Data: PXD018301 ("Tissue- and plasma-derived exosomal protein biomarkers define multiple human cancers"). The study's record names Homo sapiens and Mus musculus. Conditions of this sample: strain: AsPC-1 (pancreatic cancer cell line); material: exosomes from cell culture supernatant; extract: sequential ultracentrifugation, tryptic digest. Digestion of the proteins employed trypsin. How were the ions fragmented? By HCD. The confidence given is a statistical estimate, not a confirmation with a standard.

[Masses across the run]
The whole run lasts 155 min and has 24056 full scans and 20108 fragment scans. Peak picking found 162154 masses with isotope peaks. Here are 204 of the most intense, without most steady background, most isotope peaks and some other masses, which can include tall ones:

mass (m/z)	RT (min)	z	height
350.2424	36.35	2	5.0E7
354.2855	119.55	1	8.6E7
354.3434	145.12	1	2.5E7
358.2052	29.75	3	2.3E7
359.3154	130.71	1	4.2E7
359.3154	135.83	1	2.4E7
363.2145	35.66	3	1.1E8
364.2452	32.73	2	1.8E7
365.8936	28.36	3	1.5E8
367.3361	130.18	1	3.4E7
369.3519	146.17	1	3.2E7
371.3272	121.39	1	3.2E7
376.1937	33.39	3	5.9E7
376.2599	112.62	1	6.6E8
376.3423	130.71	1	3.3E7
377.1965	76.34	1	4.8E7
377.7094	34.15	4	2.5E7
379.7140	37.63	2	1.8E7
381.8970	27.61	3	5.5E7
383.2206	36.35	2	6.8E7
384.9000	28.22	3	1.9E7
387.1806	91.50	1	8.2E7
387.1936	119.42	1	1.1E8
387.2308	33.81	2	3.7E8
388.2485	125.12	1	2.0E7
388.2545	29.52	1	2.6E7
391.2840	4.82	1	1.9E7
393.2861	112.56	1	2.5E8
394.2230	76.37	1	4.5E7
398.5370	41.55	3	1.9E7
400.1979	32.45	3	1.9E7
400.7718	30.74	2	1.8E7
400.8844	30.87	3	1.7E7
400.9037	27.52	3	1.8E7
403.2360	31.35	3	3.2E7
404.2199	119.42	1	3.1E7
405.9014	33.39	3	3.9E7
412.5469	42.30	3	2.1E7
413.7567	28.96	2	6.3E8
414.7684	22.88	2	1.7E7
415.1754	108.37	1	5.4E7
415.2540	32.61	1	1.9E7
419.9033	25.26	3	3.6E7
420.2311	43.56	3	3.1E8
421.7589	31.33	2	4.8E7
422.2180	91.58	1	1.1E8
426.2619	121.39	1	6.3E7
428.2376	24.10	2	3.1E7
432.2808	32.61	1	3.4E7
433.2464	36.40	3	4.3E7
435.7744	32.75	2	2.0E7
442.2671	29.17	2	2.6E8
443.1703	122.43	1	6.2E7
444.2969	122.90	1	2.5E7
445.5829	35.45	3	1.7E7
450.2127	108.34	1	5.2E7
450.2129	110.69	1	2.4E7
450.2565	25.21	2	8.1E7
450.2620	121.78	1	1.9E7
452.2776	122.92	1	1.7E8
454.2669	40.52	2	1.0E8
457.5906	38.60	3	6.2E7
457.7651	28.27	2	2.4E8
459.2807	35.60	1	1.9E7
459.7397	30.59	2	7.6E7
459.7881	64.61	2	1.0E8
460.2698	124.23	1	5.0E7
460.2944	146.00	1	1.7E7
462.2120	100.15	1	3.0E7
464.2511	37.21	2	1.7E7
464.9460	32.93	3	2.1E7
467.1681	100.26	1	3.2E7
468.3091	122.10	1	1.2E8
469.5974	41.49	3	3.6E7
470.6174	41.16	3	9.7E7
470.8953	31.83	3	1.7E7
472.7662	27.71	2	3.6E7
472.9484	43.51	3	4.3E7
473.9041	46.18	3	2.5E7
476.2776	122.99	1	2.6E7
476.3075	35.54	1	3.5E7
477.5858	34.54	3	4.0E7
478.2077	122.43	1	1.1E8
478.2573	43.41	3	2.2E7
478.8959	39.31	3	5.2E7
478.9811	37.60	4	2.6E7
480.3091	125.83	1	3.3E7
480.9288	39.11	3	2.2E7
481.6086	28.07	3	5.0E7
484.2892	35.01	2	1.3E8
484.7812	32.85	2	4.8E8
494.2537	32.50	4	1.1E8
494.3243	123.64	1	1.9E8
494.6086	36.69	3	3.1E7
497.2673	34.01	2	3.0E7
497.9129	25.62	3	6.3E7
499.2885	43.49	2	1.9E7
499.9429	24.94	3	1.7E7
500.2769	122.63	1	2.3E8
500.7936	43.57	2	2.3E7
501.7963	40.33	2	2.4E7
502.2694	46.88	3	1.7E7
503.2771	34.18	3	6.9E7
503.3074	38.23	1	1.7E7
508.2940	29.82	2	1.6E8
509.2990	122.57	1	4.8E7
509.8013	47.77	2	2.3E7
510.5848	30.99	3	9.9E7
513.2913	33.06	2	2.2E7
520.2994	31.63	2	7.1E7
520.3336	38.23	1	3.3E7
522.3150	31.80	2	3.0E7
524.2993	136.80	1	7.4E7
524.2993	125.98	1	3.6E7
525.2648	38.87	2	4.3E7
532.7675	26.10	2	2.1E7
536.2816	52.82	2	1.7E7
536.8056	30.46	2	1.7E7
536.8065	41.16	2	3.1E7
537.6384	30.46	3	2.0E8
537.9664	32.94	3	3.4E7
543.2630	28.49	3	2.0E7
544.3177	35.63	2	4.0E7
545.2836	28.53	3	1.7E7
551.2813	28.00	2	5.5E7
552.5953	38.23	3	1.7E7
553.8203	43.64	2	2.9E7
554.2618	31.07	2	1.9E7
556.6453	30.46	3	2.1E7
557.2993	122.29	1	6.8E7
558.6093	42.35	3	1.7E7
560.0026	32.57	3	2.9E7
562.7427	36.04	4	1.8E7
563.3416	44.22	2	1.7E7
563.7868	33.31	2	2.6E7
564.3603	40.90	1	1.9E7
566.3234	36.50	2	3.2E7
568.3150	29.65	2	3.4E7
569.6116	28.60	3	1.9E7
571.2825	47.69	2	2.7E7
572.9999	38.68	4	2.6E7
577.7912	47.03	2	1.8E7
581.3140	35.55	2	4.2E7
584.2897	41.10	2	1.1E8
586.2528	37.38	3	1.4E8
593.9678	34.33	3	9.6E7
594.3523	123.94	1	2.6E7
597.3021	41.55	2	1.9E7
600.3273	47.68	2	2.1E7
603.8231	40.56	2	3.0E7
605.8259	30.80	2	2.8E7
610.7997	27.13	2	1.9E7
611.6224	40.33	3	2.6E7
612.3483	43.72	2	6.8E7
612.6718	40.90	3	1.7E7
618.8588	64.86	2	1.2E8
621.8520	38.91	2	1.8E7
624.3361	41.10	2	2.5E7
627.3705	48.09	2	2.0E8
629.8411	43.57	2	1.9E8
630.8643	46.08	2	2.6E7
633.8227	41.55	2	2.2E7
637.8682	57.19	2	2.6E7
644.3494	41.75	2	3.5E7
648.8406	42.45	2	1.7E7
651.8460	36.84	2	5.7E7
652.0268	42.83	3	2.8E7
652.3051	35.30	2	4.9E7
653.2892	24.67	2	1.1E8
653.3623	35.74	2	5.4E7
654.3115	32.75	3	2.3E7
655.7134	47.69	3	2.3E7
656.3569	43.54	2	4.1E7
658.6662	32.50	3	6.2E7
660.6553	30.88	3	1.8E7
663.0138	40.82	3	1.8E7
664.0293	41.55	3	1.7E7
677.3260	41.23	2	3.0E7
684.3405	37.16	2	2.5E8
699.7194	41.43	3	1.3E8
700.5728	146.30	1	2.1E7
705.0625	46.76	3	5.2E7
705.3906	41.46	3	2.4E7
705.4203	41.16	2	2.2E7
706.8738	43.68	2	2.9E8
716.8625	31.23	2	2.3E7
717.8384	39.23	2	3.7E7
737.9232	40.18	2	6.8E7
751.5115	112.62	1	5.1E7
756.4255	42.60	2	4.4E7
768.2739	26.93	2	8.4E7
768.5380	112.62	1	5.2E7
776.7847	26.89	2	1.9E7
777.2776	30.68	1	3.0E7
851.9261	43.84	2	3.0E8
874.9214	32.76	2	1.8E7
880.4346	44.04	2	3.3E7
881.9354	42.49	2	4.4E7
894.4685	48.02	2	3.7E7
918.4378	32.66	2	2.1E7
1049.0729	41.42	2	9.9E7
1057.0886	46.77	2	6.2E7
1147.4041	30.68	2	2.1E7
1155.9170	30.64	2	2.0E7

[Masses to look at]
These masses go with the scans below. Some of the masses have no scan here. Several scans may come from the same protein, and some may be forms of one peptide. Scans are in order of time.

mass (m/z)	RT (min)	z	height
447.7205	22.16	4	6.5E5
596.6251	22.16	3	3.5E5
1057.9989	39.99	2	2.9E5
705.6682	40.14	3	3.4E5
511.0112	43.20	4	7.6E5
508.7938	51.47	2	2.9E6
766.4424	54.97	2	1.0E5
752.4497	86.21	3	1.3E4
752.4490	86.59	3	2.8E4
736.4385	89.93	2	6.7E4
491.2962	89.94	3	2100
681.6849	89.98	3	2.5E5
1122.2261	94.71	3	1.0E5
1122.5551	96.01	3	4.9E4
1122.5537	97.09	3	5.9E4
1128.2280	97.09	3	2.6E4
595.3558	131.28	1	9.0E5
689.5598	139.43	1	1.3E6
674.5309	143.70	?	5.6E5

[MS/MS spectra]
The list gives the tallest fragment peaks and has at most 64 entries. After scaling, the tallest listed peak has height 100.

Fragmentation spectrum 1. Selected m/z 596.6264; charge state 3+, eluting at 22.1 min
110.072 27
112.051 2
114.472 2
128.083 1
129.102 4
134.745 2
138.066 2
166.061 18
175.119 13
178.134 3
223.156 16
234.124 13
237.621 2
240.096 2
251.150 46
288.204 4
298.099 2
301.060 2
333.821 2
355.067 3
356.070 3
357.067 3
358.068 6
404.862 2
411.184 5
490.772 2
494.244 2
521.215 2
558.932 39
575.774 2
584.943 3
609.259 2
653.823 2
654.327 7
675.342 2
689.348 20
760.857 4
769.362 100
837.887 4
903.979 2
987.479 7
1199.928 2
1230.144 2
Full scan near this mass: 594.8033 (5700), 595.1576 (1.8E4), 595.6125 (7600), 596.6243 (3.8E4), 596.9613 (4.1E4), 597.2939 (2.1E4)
Peptide call: LHC(+57.02)AYRPQSSGQVER
Probability: 99%
Protein: Gag-Pol polyprotein (Q1KYL9, Mus musculus)
Peak assignments:
imm H	110.072
y1	175.119
a2	223.156
b2	251.150
HC(+57.02) internal	298.099
b3	411.184
y9++	494.244
y14+++	558.932
y11++	653.823
y6	675.342
y12++	689.348
y13-NH3++	760.857
y13++	769.362
y14++	837.887
y9	987.479

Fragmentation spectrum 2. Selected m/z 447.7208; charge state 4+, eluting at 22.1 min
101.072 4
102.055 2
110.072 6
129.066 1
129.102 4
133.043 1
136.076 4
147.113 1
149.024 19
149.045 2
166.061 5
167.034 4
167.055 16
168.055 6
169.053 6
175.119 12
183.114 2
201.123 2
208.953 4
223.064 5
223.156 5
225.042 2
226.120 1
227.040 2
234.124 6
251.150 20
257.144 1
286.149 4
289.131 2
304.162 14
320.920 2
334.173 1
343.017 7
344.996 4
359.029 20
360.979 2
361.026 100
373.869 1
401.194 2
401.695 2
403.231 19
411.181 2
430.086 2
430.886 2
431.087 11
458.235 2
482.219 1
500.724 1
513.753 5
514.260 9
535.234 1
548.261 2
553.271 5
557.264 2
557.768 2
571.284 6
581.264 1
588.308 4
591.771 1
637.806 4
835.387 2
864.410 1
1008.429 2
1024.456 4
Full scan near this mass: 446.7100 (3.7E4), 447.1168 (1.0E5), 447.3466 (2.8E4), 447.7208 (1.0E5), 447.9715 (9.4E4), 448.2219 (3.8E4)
The same neutral mass as scan 1, in a different charge state and at about the same time. The peaks in common include scan 1's b2, b3 and y1.
Peptide call: LHC(+57.02)AYRPQSSGQVER
Probability: 99%
Protein: Gag-Pol polyprotein (Q1KYL9, Mus musculus)
Peak assignments:
imm Q	101.072
imm E	102.055
imm H	110.072
imm C(cam)	133.043
imm Y	136.076
y1	175.119
a2	223.156
b2	251.150
y4-H2O++	257.144
y2-H2O	286.149
y2	304.162
b6++	401.194
y3	403.231
b3	411.181
b4	482.219
b8++	513.753
y4-NH3	514.260
b9-H2O++	548.261
b9++	557.264
b9++ isotope	557.768
y5-NH3	571.284
y5	588.308
b10-H2O++	591.771

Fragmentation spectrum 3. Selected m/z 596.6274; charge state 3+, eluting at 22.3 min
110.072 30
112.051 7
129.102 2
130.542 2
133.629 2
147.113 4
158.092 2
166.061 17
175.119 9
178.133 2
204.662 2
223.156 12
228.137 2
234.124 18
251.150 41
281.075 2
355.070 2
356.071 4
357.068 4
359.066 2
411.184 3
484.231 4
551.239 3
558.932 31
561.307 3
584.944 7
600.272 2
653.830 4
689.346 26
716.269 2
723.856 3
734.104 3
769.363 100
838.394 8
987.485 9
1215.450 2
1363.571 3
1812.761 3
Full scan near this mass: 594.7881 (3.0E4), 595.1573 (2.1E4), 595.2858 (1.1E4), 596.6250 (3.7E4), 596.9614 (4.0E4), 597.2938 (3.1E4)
The same precursor as scan 1 and at about the same time. The peaks in common include scan 1's b2, b3, y1, y9, y11++, y12++, y13++ and y14+++.
Peptide call: LHC(+57.02)AYRPQSSGQVER
Probability: 90%
Protein: Gag-Pol polyprotein (Q1KYL9, Mus musculus)
Peak assignments:
imm H	110.072
y1-NH3	158.092
y1	175.119
a2	223.156
b2	251.150
b3	411.184
C(+57.02)AYR internal	551.239
y14+++	558.932
y11++	653.830
y12++	689.346
y13++	769.363
y9	987.485

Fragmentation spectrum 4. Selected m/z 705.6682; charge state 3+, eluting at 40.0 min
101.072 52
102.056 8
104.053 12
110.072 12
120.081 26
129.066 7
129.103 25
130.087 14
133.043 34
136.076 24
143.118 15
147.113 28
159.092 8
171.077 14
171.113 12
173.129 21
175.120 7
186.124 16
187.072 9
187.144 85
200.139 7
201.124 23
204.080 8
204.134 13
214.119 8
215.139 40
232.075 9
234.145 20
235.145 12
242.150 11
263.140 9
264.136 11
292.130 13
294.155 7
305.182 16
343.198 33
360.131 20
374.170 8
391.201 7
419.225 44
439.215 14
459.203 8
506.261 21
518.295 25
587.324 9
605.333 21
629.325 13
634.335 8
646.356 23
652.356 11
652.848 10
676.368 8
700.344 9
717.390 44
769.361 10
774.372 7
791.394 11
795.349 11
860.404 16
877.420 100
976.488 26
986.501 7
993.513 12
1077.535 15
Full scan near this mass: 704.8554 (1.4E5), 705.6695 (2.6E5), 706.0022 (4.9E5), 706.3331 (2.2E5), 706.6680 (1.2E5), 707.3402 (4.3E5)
Peptide call: TLQYVADSC(+57.02)TVC(+57.02)AQVNASK
Probability: 99%
Protein: Gag-Pol polyprotein (Q1KYL9, Mus musculus)
Peak assignments:
imm Q	101.072
y1-H2O	129.103
y1-NH3	130.087
imm C(cam)	133.043
imm Y	136.076
VA-CO internal	143.118
y1	147.113
VA internal	171.113
TV-CO internal	173.129
VN-CO internal	186.124
AD internal	187.072
a2	187.144
TV internal	201.124
C(+57.02)A-CO internal	204.080
VN internal	214.119
b2	215.139
C(+57.02)A internal	232.075
y2	234.145
YV-CO internal	235.145
LQ internal	242.150
YV internal	263.140
QY-CO internal	264.136
QY internal	292.130
y3	305.182
b3	343.198
C(+57.02)AQ internal	360.131
QYV internal	391.201
y4	419.225
y8++	439.215
VC(+57.02)AQ internal	459.203
b4	506.261
y5	518.295
b5-H2O	587.324
b5	605.333
y6-NH3	629.325
y6	646.356
b6	676.368
y7	717.390
b7-NH3	774.372
b7	791.394
y8	877.420
y9	976.488
y10	1077.535

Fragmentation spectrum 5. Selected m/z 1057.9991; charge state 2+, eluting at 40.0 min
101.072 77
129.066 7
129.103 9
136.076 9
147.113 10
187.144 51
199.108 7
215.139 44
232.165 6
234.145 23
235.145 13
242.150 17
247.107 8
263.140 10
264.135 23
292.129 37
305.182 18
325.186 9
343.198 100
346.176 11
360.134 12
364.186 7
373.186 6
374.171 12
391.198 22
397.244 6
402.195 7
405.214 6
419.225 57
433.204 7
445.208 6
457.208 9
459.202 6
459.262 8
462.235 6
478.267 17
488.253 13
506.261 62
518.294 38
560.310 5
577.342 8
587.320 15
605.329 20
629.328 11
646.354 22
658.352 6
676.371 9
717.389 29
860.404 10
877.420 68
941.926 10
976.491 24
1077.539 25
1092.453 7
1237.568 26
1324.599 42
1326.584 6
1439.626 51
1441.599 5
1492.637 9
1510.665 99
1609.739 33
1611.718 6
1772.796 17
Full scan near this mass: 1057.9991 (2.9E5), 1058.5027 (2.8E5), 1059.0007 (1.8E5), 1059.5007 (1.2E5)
The same neutral mass as scan 4, at another charge and at about the same time. Shared peaks include that scan's y3, y4, y5, y6, y7, y8, y9 and y10.
Peptide call: TLQYVADSC(+57.02)TVC(+57.02)AQVNASK
Probability: 99%
Protein: Gag-Pol polyprotein (Q1KYL9, Mus musculus)
Peak assignments:
imm Q	101.072
y1-H2O	129.103
imm Y	136.076
y1	147.113
a2	187.144
b2	215.139
y2	234.145
YV-CO internal	235.145
LQ internal	242.150
YV internal	263.140
QY-CO internal	264.135
QY internal	292.129
y3	305.182
b3-H2O	325.186
b3	343.198
C(+57.02)AQ internal	360.134
QYV internal	391.198
y4-NH3	402.195
LQY internal	405.214
y4	419.225
VC(+57.02)AQ internal	459.202
QYVA internal	462.235
a4	478.267
b4-H2O	488.253
b4	506.261
y5	518.294
b5-H2O	587.320
b5	605.329
y6-NH3	629.328
y6	646.354
b6-H2O	658.352
b6	676.371
y7	717.389
y8	877.420
y17-H2O++	941.926
y9	976.491
y10	1077.539
y11	1237.568
y12	1324.599
y13	1439.626
y14	1510.665
y15	1609.739
y16	1772.796

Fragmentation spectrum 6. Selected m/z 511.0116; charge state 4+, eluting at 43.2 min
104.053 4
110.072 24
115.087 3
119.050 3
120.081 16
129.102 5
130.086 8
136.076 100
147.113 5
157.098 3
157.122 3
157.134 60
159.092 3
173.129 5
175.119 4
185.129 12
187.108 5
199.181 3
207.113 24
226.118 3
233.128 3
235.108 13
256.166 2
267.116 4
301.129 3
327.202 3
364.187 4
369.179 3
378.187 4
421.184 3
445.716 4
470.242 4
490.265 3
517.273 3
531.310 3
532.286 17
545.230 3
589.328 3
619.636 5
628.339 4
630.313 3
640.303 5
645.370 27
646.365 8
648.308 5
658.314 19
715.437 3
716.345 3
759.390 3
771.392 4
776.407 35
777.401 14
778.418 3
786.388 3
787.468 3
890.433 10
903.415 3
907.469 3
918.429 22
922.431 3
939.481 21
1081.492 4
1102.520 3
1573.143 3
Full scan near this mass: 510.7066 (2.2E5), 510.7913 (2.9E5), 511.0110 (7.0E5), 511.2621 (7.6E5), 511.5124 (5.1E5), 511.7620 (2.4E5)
Peptide call: ALLDRGESPYYMLNRDK
Probability: 90%
Protein: Gag-Pol polyprotein (Q1KYL9, Mus musculus)
Peak assignments:
imm M	104.053
y1-H2O	129.102
y1-NH3	130.086
imm Y	136.076
y1	147.113
a2	157.134
b2	185.129
b9++	470.242
y4	532.286
y15+++	619.636
y5-NH3	628.339
y5	645.370
y6-NH3	759.390
y6	776.407
b15++	890.433
y7-NH3	922.431
b9	939.481
y8	1102.520

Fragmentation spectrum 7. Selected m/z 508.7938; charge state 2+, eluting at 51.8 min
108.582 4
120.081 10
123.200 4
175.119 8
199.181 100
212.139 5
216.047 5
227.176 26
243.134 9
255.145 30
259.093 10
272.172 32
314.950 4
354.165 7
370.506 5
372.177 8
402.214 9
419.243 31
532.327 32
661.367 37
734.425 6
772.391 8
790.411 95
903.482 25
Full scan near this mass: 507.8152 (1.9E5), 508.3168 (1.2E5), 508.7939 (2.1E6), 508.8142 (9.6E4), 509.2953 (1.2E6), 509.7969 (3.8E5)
Peptide call: LLEEIFPR
Probability: 99%
Protein: Gag-Pol polyprotein (Q1KYL9, Mus musculus)
Peak assignments:
imm F	120.081
y1	175.119
a2	199.181
b2	227.176
LE internal	243.134
y2-NH3	255.145
EE internal	259.093
y2	272.172
LEE-H2O internal	354.165
LEE internal	372.177
y3-NH3	402.214
y3	419.243
y4	532.327
y5	661.367
y6	790.411

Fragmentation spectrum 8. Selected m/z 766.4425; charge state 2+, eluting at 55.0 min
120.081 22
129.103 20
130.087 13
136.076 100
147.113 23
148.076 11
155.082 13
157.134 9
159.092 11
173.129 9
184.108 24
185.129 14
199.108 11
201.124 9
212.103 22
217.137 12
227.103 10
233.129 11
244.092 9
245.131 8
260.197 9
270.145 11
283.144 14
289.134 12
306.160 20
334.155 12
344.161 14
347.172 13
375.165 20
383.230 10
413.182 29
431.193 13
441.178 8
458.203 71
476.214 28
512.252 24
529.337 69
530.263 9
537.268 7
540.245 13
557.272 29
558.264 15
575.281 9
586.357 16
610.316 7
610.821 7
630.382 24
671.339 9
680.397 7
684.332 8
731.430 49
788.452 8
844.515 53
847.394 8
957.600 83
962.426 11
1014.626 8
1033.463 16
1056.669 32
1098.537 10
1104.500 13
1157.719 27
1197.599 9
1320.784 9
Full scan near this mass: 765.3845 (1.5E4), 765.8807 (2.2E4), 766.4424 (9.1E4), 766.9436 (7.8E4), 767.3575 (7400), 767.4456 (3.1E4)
Peptide call: (+57.02)-GPYTVLLTTPTALK
Probability: 70%
Protein: Gag-Pol polyprotein (Q1KYL9, Mus musculus), if the peptide is right
Peak assignments:
y1-H2O	129.103
y1-NH3	130.087
imm Y	136.076
y1	147.113
AL-CO internal	157.134
TV-CO internal	173.129
a2	184.108
AL internal	185.129
TP internal	199.108
TV internal	201.124
b2	212.103
y2	260.197
PTA internal	270.145
a3	347.172
b3	375.165
PTAL internal	383.230
b4-H2O	458.203
b4	476.214
y5	529.337
b5-H2O	557.272
b5	575.281
y6	630.382
y7	731.430
y8	844.515
y9	957.600
y10	1056.669
y11	1157.719
y12	1320.784

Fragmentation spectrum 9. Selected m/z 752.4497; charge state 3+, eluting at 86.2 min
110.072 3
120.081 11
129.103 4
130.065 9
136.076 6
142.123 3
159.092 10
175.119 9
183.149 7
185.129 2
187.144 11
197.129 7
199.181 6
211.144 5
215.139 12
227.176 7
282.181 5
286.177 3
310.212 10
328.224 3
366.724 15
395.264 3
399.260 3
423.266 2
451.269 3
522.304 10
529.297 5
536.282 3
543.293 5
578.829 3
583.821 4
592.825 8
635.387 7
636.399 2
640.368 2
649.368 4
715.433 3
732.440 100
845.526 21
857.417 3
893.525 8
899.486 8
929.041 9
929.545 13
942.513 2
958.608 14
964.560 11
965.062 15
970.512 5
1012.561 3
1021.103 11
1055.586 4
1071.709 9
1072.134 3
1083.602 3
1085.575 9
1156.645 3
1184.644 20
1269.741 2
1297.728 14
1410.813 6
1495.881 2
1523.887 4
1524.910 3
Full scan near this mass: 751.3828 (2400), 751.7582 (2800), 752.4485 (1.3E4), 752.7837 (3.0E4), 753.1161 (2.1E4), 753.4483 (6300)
Peptide call: LTLAAGTRDWVLLLPLALYR
Probability: 95%
Protein: Gag-Pol polyprotein (Q1KYL9, Mus musculus)
Peak assignments:
imm Y	136.076
imm W	159.092
y1	175.119
LP-CO internal	183.149
LA internal	185.129
a2	187.144
b2-H2O	197.129
LL-CO internal	199.181
LP internal	211.144
b2	215.139
LL internal	227.176
PLA internal	282.181
TLA internal	286.177
b3-H2O	310.212
b3	328.224
y6++	366.724
LPLA internal	395.264
b4	399.260
y7++	423.266
y3	451.269
y4	522.304
b10++	543.293
b11-H2O++	583.821
b11++	592.825
y5	635.387
b12-H2O++	640.368
b12++	649.368
y6	732.440
y7	845.526
y15++	893.525
y16++	929.041
y16++ isotope	929.545
y8	958.608
y17++	964.560
y17++ isotope	965.062
y18++	1021.103
b10	1085.575
a11	1156.645
b11	1184.644
a12	1269.741
b12	1297.728
b13	1410.813
b14	1523.887

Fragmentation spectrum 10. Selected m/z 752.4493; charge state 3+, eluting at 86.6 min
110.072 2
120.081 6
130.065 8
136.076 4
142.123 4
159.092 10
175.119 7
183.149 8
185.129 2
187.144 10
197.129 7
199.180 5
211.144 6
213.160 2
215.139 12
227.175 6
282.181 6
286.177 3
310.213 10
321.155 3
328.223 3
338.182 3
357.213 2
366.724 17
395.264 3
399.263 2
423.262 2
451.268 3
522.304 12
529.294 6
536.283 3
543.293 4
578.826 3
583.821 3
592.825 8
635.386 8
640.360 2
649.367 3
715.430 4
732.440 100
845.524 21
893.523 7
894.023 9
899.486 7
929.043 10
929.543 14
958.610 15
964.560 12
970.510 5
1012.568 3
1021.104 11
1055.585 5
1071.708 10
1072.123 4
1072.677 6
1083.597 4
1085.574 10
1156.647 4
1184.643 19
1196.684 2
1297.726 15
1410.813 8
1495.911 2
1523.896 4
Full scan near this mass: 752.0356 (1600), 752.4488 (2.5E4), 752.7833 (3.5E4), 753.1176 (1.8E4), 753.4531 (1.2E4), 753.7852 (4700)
The same precursor as scan 9 and at about the same time. The peaks in common include scan 9's y6++, y7, y7++, y8, y15++, y16++, y17++ and y18++.
Peptide call: LTLAAGTRDWVLLLPLALYR
Probability: 95%
Protein: Gag-Pol polyprotein (Q1KYL9, Mus musculus)
Peak assignments:
imm Y	136.076
imm W	159.092
y1	175.119
LP-CO internal	183.149
LA internal	185.129
a2	187.144
b2-H2O	197.129
LL-CO internal	199.180
LP internal	211.144
VL internal	213.160
b2	215.139
LL internal	227.175
PLA internal	282.181
TLA internal	286.177
b3-H2O	310.213
y2-NH3	321.155
b3	328.223
y2	338.182
TLAA internal	357.213
y6++	366.724
LPLA internal	395.264
b4	399.263
y7++	423.262
y3	451.268
y4	522.304
b10++	543.293
b11-H2O++	583.821
b11++	592.825
y5	635.386
b12-H2O++	640.360
b12++	649.367
y6	732.440
y7	845.524
y15++	893.523
y15++ isotope	894.023
b9	899.486
y16++	929.043
y16++ isotope	929.543
y8	958.610
y17++	964.560
y18++	1021.104
b10	1085.574
a11	1156.647
b11	1184.643
b12	1297.726
b13	1410.813
b14	1523.896

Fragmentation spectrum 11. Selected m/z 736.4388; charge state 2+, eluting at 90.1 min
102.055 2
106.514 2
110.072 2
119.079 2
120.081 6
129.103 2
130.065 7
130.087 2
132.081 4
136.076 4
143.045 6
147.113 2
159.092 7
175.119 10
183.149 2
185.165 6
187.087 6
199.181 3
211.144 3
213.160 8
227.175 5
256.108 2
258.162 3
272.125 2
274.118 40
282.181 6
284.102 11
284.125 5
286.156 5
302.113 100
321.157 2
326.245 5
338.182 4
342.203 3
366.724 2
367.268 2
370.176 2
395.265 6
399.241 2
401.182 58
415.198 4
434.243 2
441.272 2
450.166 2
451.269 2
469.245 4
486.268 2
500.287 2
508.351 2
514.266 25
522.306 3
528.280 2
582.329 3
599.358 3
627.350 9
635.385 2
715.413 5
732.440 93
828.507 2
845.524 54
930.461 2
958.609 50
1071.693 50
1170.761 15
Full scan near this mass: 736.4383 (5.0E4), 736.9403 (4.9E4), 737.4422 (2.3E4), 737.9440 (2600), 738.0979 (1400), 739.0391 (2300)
Relative to scan 10, the neutral mass is about 783.46 Da lighter. Recurring here: scan 10's y2, y3, y4, y5, y6, y6++, y7 and y8. Shifted by that mass: that scan's b10 to 302.113 (b2 here), b11 to 401.182 (b3 here), b12 to 514.266 (b4 here), b13 to 627.350 (b5 here).
Peptide call: DWVLLLPLALYR
Probability: 99%
Protein: Gag-Pol polyprotein (Q1KYL9, Mus musculus)
Peak assignments:
imm Y	136.076
imm W	159.092
y1	175.119
LP-CO internal	183.149
VL-CO internal	185.165
LL-CO internal	199.181
LP internal	211.144
VL internal	213.160
LL internal	227.175
WV-CO internal	258.162
a2	274.118
PLA internal	282.181
b2-H2O	284.102
WV internal	286.156
b2	302.113
y2-NH3	321.157
VLL internal	326.245
y2	338.182
y6++	366.724
LPLA internal	395.265
WVL internal	399.241
b3	401.182
y3-NH3	434.243
y3	451.269
a4	486.268
b4	514.266
y4	522.306
a5	599.358
b5	627.350
y5	635.385
y6-NH3	715.413
y6	732.440
y7	845.524
y8	958.609
y9	1071.693
y10	1170.761

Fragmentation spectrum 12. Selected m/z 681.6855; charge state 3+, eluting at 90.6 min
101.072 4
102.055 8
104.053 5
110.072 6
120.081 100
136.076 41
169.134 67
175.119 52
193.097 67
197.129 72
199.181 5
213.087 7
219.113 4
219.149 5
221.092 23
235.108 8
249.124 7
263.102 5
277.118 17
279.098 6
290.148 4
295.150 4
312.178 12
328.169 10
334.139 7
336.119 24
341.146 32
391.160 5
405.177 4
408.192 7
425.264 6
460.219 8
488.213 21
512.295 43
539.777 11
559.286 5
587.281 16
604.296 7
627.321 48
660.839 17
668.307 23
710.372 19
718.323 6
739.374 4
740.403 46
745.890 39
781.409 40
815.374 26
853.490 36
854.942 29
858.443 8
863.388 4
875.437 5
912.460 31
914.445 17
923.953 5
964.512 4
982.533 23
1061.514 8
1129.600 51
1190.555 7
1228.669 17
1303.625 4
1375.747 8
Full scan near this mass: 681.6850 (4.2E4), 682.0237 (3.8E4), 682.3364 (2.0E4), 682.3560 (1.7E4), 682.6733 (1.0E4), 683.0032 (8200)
Peptide call: PVMPDQFVFELLDSLHR
Probability: 99%
Protein: Gag-Pol polyprotein (Q1KYL9, Mus musculus)
Peak assignments:
imm Q	101.072
imm E	102.055
imm M	104.053
imm H	110.072
imm F	120.081
a2	169.134
y1	175.119
b2	197.129
PD internal	213.087
FE-CO internal	249.124
FE internal	277.118
y2-NH3	295.150
y2	312.178
b3	328.169
PDQ internal	341.146
DQF internal	391.160
y3	425.264
PDQF internal	488.213
y4	512.295
PDQFV internal	587.281
y5	627.321
b6	668.307
y6	740.403
b7	815.374
y7	853.490
y14++	858.443
b8	914.445
y8	982.533
b9	1061.514
y9	1129.600
b10	1190.555
y10	1228.669
y11	1375.747

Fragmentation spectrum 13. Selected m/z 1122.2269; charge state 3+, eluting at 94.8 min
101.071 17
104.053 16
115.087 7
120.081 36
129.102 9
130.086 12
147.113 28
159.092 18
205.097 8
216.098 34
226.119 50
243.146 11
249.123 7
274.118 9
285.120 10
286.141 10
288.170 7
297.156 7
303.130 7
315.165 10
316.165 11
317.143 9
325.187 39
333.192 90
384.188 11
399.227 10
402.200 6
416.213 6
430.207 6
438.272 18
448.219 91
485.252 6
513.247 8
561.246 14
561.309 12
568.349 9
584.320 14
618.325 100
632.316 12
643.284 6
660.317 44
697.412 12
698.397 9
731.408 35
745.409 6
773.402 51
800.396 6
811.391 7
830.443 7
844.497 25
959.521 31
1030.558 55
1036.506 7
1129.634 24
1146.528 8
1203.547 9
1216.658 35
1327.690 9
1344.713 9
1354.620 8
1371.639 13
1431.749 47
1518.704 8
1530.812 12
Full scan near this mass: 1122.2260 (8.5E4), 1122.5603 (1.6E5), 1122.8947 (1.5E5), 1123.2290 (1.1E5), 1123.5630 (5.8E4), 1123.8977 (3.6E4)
Peptide call: FGMPQVLGSDNGPAFTSQVSQSVADLLGIDWK
Probability: 99%
Protein: Gag-Pol polyprotein (Q1KYL9, Mus musculus)
Peak assignments:
imm Q	101.071
imm M	104.053
imm F	120.081
y1-H2O	129.102
y1-NH3	130.086
y1	147.113
imm W	159.092
b2	205.097
y3-NH3++	216.098
PQ internal	226.119
FT internal	249.123
SQS-H2O internal	285.120
VAD internal	286.141
SQV-H2O internal	297.156
SQS internal	303.130
SQV internal	315.165
y2-NH3	316.165
TSQ internal	317.143
PQV internal	325.187
y2	333.192
VADL internal	399.227
SQVS internal	402.200
TSQV internal	416.213
y3-H2O	430.207
PQVL internal	438.272
y3	448.219
b5	561.246
y4	561.309
y5	618.325
b6	660.317
y6	731.408
a7	745.409
b7	773.402
y7	844.497
y8	959.521
y9	1030.558
y10	1129.634
b11	1146.528
b12	1203.547
y11	1216.658
y12-NH3	1327.690
y12	1344.713
b14-NH3	1354.620
b14	1371.639
y13	1431.749
b15	1518.704
y14	1530.812

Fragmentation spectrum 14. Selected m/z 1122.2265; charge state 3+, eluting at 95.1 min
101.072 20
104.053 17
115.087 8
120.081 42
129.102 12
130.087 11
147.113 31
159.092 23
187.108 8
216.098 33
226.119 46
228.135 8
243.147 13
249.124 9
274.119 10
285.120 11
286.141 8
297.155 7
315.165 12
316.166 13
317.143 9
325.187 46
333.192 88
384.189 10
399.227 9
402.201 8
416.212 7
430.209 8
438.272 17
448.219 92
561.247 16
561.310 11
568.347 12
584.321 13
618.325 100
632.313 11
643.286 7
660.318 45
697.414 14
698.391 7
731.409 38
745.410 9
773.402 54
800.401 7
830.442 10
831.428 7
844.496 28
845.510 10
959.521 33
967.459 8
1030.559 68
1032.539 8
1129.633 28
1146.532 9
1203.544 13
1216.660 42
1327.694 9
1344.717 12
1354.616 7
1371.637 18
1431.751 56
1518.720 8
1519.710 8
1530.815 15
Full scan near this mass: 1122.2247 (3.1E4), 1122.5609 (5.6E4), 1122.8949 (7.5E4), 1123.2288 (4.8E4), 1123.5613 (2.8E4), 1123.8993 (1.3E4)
The same precursor as scan 13 and at about the same time. The peaks in common include that scan's y7, y8, y9, y10, y11, y12, y13 and y14.
Peptide call: FGMPQVLGSDNGPAFTSQVSQSVADLLGIDWK
Probability: 99%
Protein: Gag-Pol polyprotein (Q1KYL9, Mus musculus)
Peak assignments:
imm Q	101.072
imm M	104.053
imm F	120.081
y1-H2O	129.102
y1-NH3	130.087
y1	147.113
imm W	159.092
VS internal	187.108
y3-NH3++	216.098
PQ internal	226.119
QV internal	228.135
FT internal	249.124
VAD internal	286.141
SQV-H2O internal	297.155
SQV internal	315.165
y2-NH3	316.166
PQV internal	325.187
y2	333.192
VADL internal	399.227
SQVS internal	402.201
TSQV internal	416.212
y3-H2O	430.209
PQVL internal	438.272
y3	448.219
b5	561.247
y4	561.310
y5	618.325
b6-NH3	643.286
b6	660.318
y6	731.409
a7	745.410
b7	773.402
y7	844.496
y8	959.521
y9	1030.559
y10	1129.633
b11	1146.532
b12	1203.544
y11	1216.660
y12-NH3	1327.694
y12	1344.717
b14-NH3	1354.616
b14	1371.637
y13	1431.751
y14	1530.815

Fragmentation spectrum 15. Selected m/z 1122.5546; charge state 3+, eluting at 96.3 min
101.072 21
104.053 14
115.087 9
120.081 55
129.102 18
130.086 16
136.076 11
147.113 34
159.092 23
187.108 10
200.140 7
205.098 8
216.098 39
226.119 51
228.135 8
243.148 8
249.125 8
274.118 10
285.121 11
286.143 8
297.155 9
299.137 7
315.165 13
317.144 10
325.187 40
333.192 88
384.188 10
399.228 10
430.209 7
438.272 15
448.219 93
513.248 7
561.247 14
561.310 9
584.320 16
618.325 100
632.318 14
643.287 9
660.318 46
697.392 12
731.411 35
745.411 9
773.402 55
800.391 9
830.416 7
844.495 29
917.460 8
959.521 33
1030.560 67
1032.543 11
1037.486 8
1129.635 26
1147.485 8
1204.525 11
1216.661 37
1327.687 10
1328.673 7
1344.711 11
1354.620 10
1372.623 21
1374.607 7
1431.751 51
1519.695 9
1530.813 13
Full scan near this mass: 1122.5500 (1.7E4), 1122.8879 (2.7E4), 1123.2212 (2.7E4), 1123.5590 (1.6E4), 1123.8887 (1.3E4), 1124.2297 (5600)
Compared with scan 13, this peptide measures about 0.98 Da heavier. Recurring here: that scan's y7, y8, y9, y10, y11, y12, y13 and y14. Shifted by that mass: scan 13's b12 to 1204.525, b14 to 1372.623, b15 to 1519.695.
Peptide call: FGMPQVLGSDN(+0.98)GPAFTSQVSQSVADLLGIDWK
Probability: 90%
Protein: Gag-Pol polyprotein (Q1KYL9, Mus musculus)
Peak assignments:
imm Q	101.072
imm M	104.053
imm F	120.081
y1-H2O	129.102
y1-NH3	130.086
y1	147.113
imm W	159.092
VS internal	187.108
QV-CO internal	200.140
b2	205.098
y3-NH3++	216.098
PQ internal	226.119
QV internal	228.135
FT internal	249.125
VAD internal	286.143
SQV-H2O internal	297.155
TSQ-H2O internal	299.137
SQV internal	315.165
TSQ internal	317.144
PQV internal	325.187
y2	333.192
y3-H2O	430.209
PQVL internal	438.272
y3	448.219
b5	561.247
y4	561.310
y5	618.325
b6-NH3	643.287
b6	660.318
y6	731.411
a7	745.411
b7	773.402
b8	830.416
y7	844.495
b9	917.460
y8	959.521
y9	1030.560
y10	1129.635
b12	1204.525
y11	1216.661
y12-NH3	1327.687
y12	1344.711
b14-H2O	1354.620
b14	1372.623
y13	1431.751
b15	1519.695
y14	1530.813

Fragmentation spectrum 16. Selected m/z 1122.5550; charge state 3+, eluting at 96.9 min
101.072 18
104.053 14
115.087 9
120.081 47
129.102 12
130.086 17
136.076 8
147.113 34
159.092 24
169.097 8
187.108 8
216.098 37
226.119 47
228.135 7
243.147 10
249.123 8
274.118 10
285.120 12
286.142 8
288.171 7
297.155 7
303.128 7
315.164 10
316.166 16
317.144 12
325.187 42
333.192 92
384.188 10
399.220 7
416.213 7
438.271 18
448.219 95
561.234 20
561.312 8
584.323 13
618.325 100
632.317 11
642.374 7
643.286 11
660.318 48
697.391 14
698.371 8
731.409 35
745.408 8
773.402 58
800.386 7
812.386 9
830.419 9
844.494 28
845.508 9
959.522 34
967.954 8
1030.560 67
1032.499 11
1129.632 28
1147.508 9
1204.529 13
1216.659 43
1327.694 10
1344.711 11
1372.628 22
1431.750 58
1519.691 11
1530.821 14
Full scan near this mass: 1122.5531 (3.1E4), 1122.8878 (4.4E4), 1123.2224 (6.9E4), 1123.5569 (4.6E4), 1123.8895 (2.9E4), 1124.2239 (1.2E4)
The same precursor as scan 15. The peaks in common include that scan's y7, y8, y9, y10, y11, y12, y13 and y14.
Peptide call: FGMPQVLGSDN(+0.98)GPAFTSQVSQSVADLLGIDWK
Probability: 95%
Protein: Gag-Pol polyprotein (Q1KYL9, Mus musculus)
Peak assignments:
imm Q	101.072
imm M	104.053
imm F	120.081
y1-H2O	129.102
y1-NH3	130.086
y1	147.113
imm W	159.092
PA internal	169.097
VS internal	187.108
y3-NH3++	216.098
PQ internal	226.119
QV internal	228.135
FT internal	249.123
SQS-H2O internal	285.120
VAD internal	286.142
SQS internal	303.128
y2-NH3	316.166
TSQ internal	317.144
PQV internal	325.187
y2	333.192
TSQV internal	416.213
PQVL internal	438.271
y3	448.219
y5	618.325
b6-NH3	643.286
b6	660.318
y6	731.409
a7	745.408
b7	773.402
b8	830.419
y7	844.494
y8	959.522
y9	1030.560
y10	1129.632
b11	1147.508
b12	1204.529
y11	1216.659
y12-NH3	1327.694
y12	1344.711
b14	1372.628
y13	1431.750
b15	1519.691
y14	1530.821

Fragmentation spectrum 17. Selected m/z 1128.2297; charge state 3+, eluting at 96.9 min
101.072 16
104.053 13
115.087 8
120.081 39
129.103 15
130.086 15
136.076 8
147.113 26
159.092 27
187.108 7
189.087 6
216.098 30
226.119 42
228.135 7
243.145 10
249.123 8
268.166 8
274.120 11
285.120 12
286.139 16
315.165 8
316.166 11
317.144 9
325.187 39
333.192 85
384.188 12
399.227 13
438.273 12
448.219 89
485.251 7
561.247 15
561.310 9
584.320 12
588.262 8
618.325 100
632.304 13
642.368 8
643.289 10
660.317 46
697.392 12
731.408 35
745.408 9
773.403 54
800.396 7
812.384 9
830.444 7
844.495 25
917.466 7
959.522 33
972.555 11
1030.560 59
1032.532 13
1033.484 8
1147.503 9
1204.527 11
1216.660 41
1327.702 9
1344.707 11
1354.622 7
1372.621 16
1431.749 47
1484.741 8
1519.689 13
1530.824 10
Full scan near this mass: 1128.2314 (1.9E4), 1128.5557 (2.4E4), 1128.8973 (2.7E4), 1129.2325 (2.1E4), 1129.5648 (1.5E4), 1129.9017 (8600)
Peptide call: FGMPQVLGSDNGP(+15.99)AFTSQVSQSVADLLGIDWK as its M+2 isotope
Probability: 99%
Protein: Gag-Pol polyprotein (Q1KYL9, Mus musculus)
Peak assignments:
imm Q	101.072
imm M	104.053
imm F	120.081
y1-H2O	129.103
y1-NH3	130.086
y1	147.113
imm W	159.092
VS internal	187.108
TS internal	189.087
y3-NH3++	216.098
PQ internal	226.119
QV internal	228.135
FT internal	249.123
NGP(+15.99) internal	285.120
VAD internal	286.139
SQV internal	315.165
y2-NH3	316.166
TSQ internal	317.144
PQV internal	325.187
y2	333.192
VADL internal	399.227
PQVL internal	438.273
y3	448.219
b5	561.247
y5	618.325
b6-NH3	643.289
b6	660.317
y6	731.408
a7	745.408
b7	773.403
y7	844.495
y8	959.522
y9	1030.560
y11	1216.660
y12-NH3	1327.702
y12	1344.707
y13	1431.749
y14	1530.824

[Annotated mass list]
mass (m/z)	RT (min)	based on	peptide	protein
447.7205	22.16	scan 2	LHC(+57.02)AYRPQSSGQVER	Gag-Pol polyprotein (Q1KYL9)
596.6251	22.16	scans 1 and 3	LHC(+57.02)AYRPQSSGQVER	Gag-Pol polyprotein (Q1KYL9)
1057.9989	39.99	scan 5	TLQYVADSC(+57.02)TVC(+57.02)AQVNASK	Gag-Pol polyprotein (Q1KYL9)
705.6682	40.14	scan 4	TLQYVADSC(+57.02)TVC(+57.02)AQVNASK	Gag-Pol polyprotein (Q1KYL9)
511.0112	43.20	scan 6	ALLDRGESPYYMLNRDK	Gag-Pol polyprotein (Q1KYL9)
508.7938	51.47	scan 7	LLEEIFPR	Gag-Pol polyprotein (Q1KYL9)
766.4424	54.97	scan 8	(+57.02)-GPYTVLLTTPTALK (uncertain)	Gag-Pol polyprotein (Q1KYL9), if the peptide is right
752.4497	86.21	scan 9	LTLAAGTRDWVLLLPLALYR	Gag-Pol polyprotein (Q1KYL9)
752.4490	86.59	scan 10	LTLAAGTRDWVLLLPLALYR	Gag-Pol polyprotein (Q1KYL9)
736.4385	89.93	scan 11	DWVLLLPLALYR	Gag-Pol polyprotein (Q1KYL9)
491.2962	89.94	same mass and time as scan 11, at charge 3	DWVLLLPLALYR	Gag-Pol polyprotein (Q1KYL9)
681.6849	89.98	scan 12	PVMPDQFVFELLDSLHR	Gag-Pol polyprotein (Q1KYL9)
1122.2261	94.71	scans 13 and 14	FGMPQVLGSDNGPAFTSQVSQSVADLLGIDWK	Gag-Pol polyprotein (Q1KYL9)
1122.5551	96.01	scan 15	FGMPQVLGSDN(+0.98)GPAFTSQVSQSVADLLGIDWK	Gag-Pol polyprotein (Q1KYL9)
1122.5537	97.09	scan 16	FGMPQVLGSDN(+0.98)GPAFTSQVSQSVADLLGIDWK	Gag-Pol polyprotein (Q1KYL9)
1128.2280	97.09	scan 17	FGMPQVLGSDNGP(+15.99)AFTSQVSQSVADLLGIDWK as its M+2 isotope	Gag-Pol polyprotein (Q1KYL9)
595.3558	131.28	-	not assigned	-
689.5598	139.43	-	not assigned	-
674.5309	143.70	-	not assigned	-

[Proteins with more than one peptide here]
- Scans 1, 2, 3, 4, 5, 6, 7, 9, 10, 11, 12, 13, 14, 15, 16 and 17: 8 peptides of Gag-Pol polyprotein (Q1KYL9, Mus musculus). These scans cover residues 1371-1387, 1398-1433, 1496-1550 and 1562-1581 of its 1734 residues. Scan 8 may belong here too.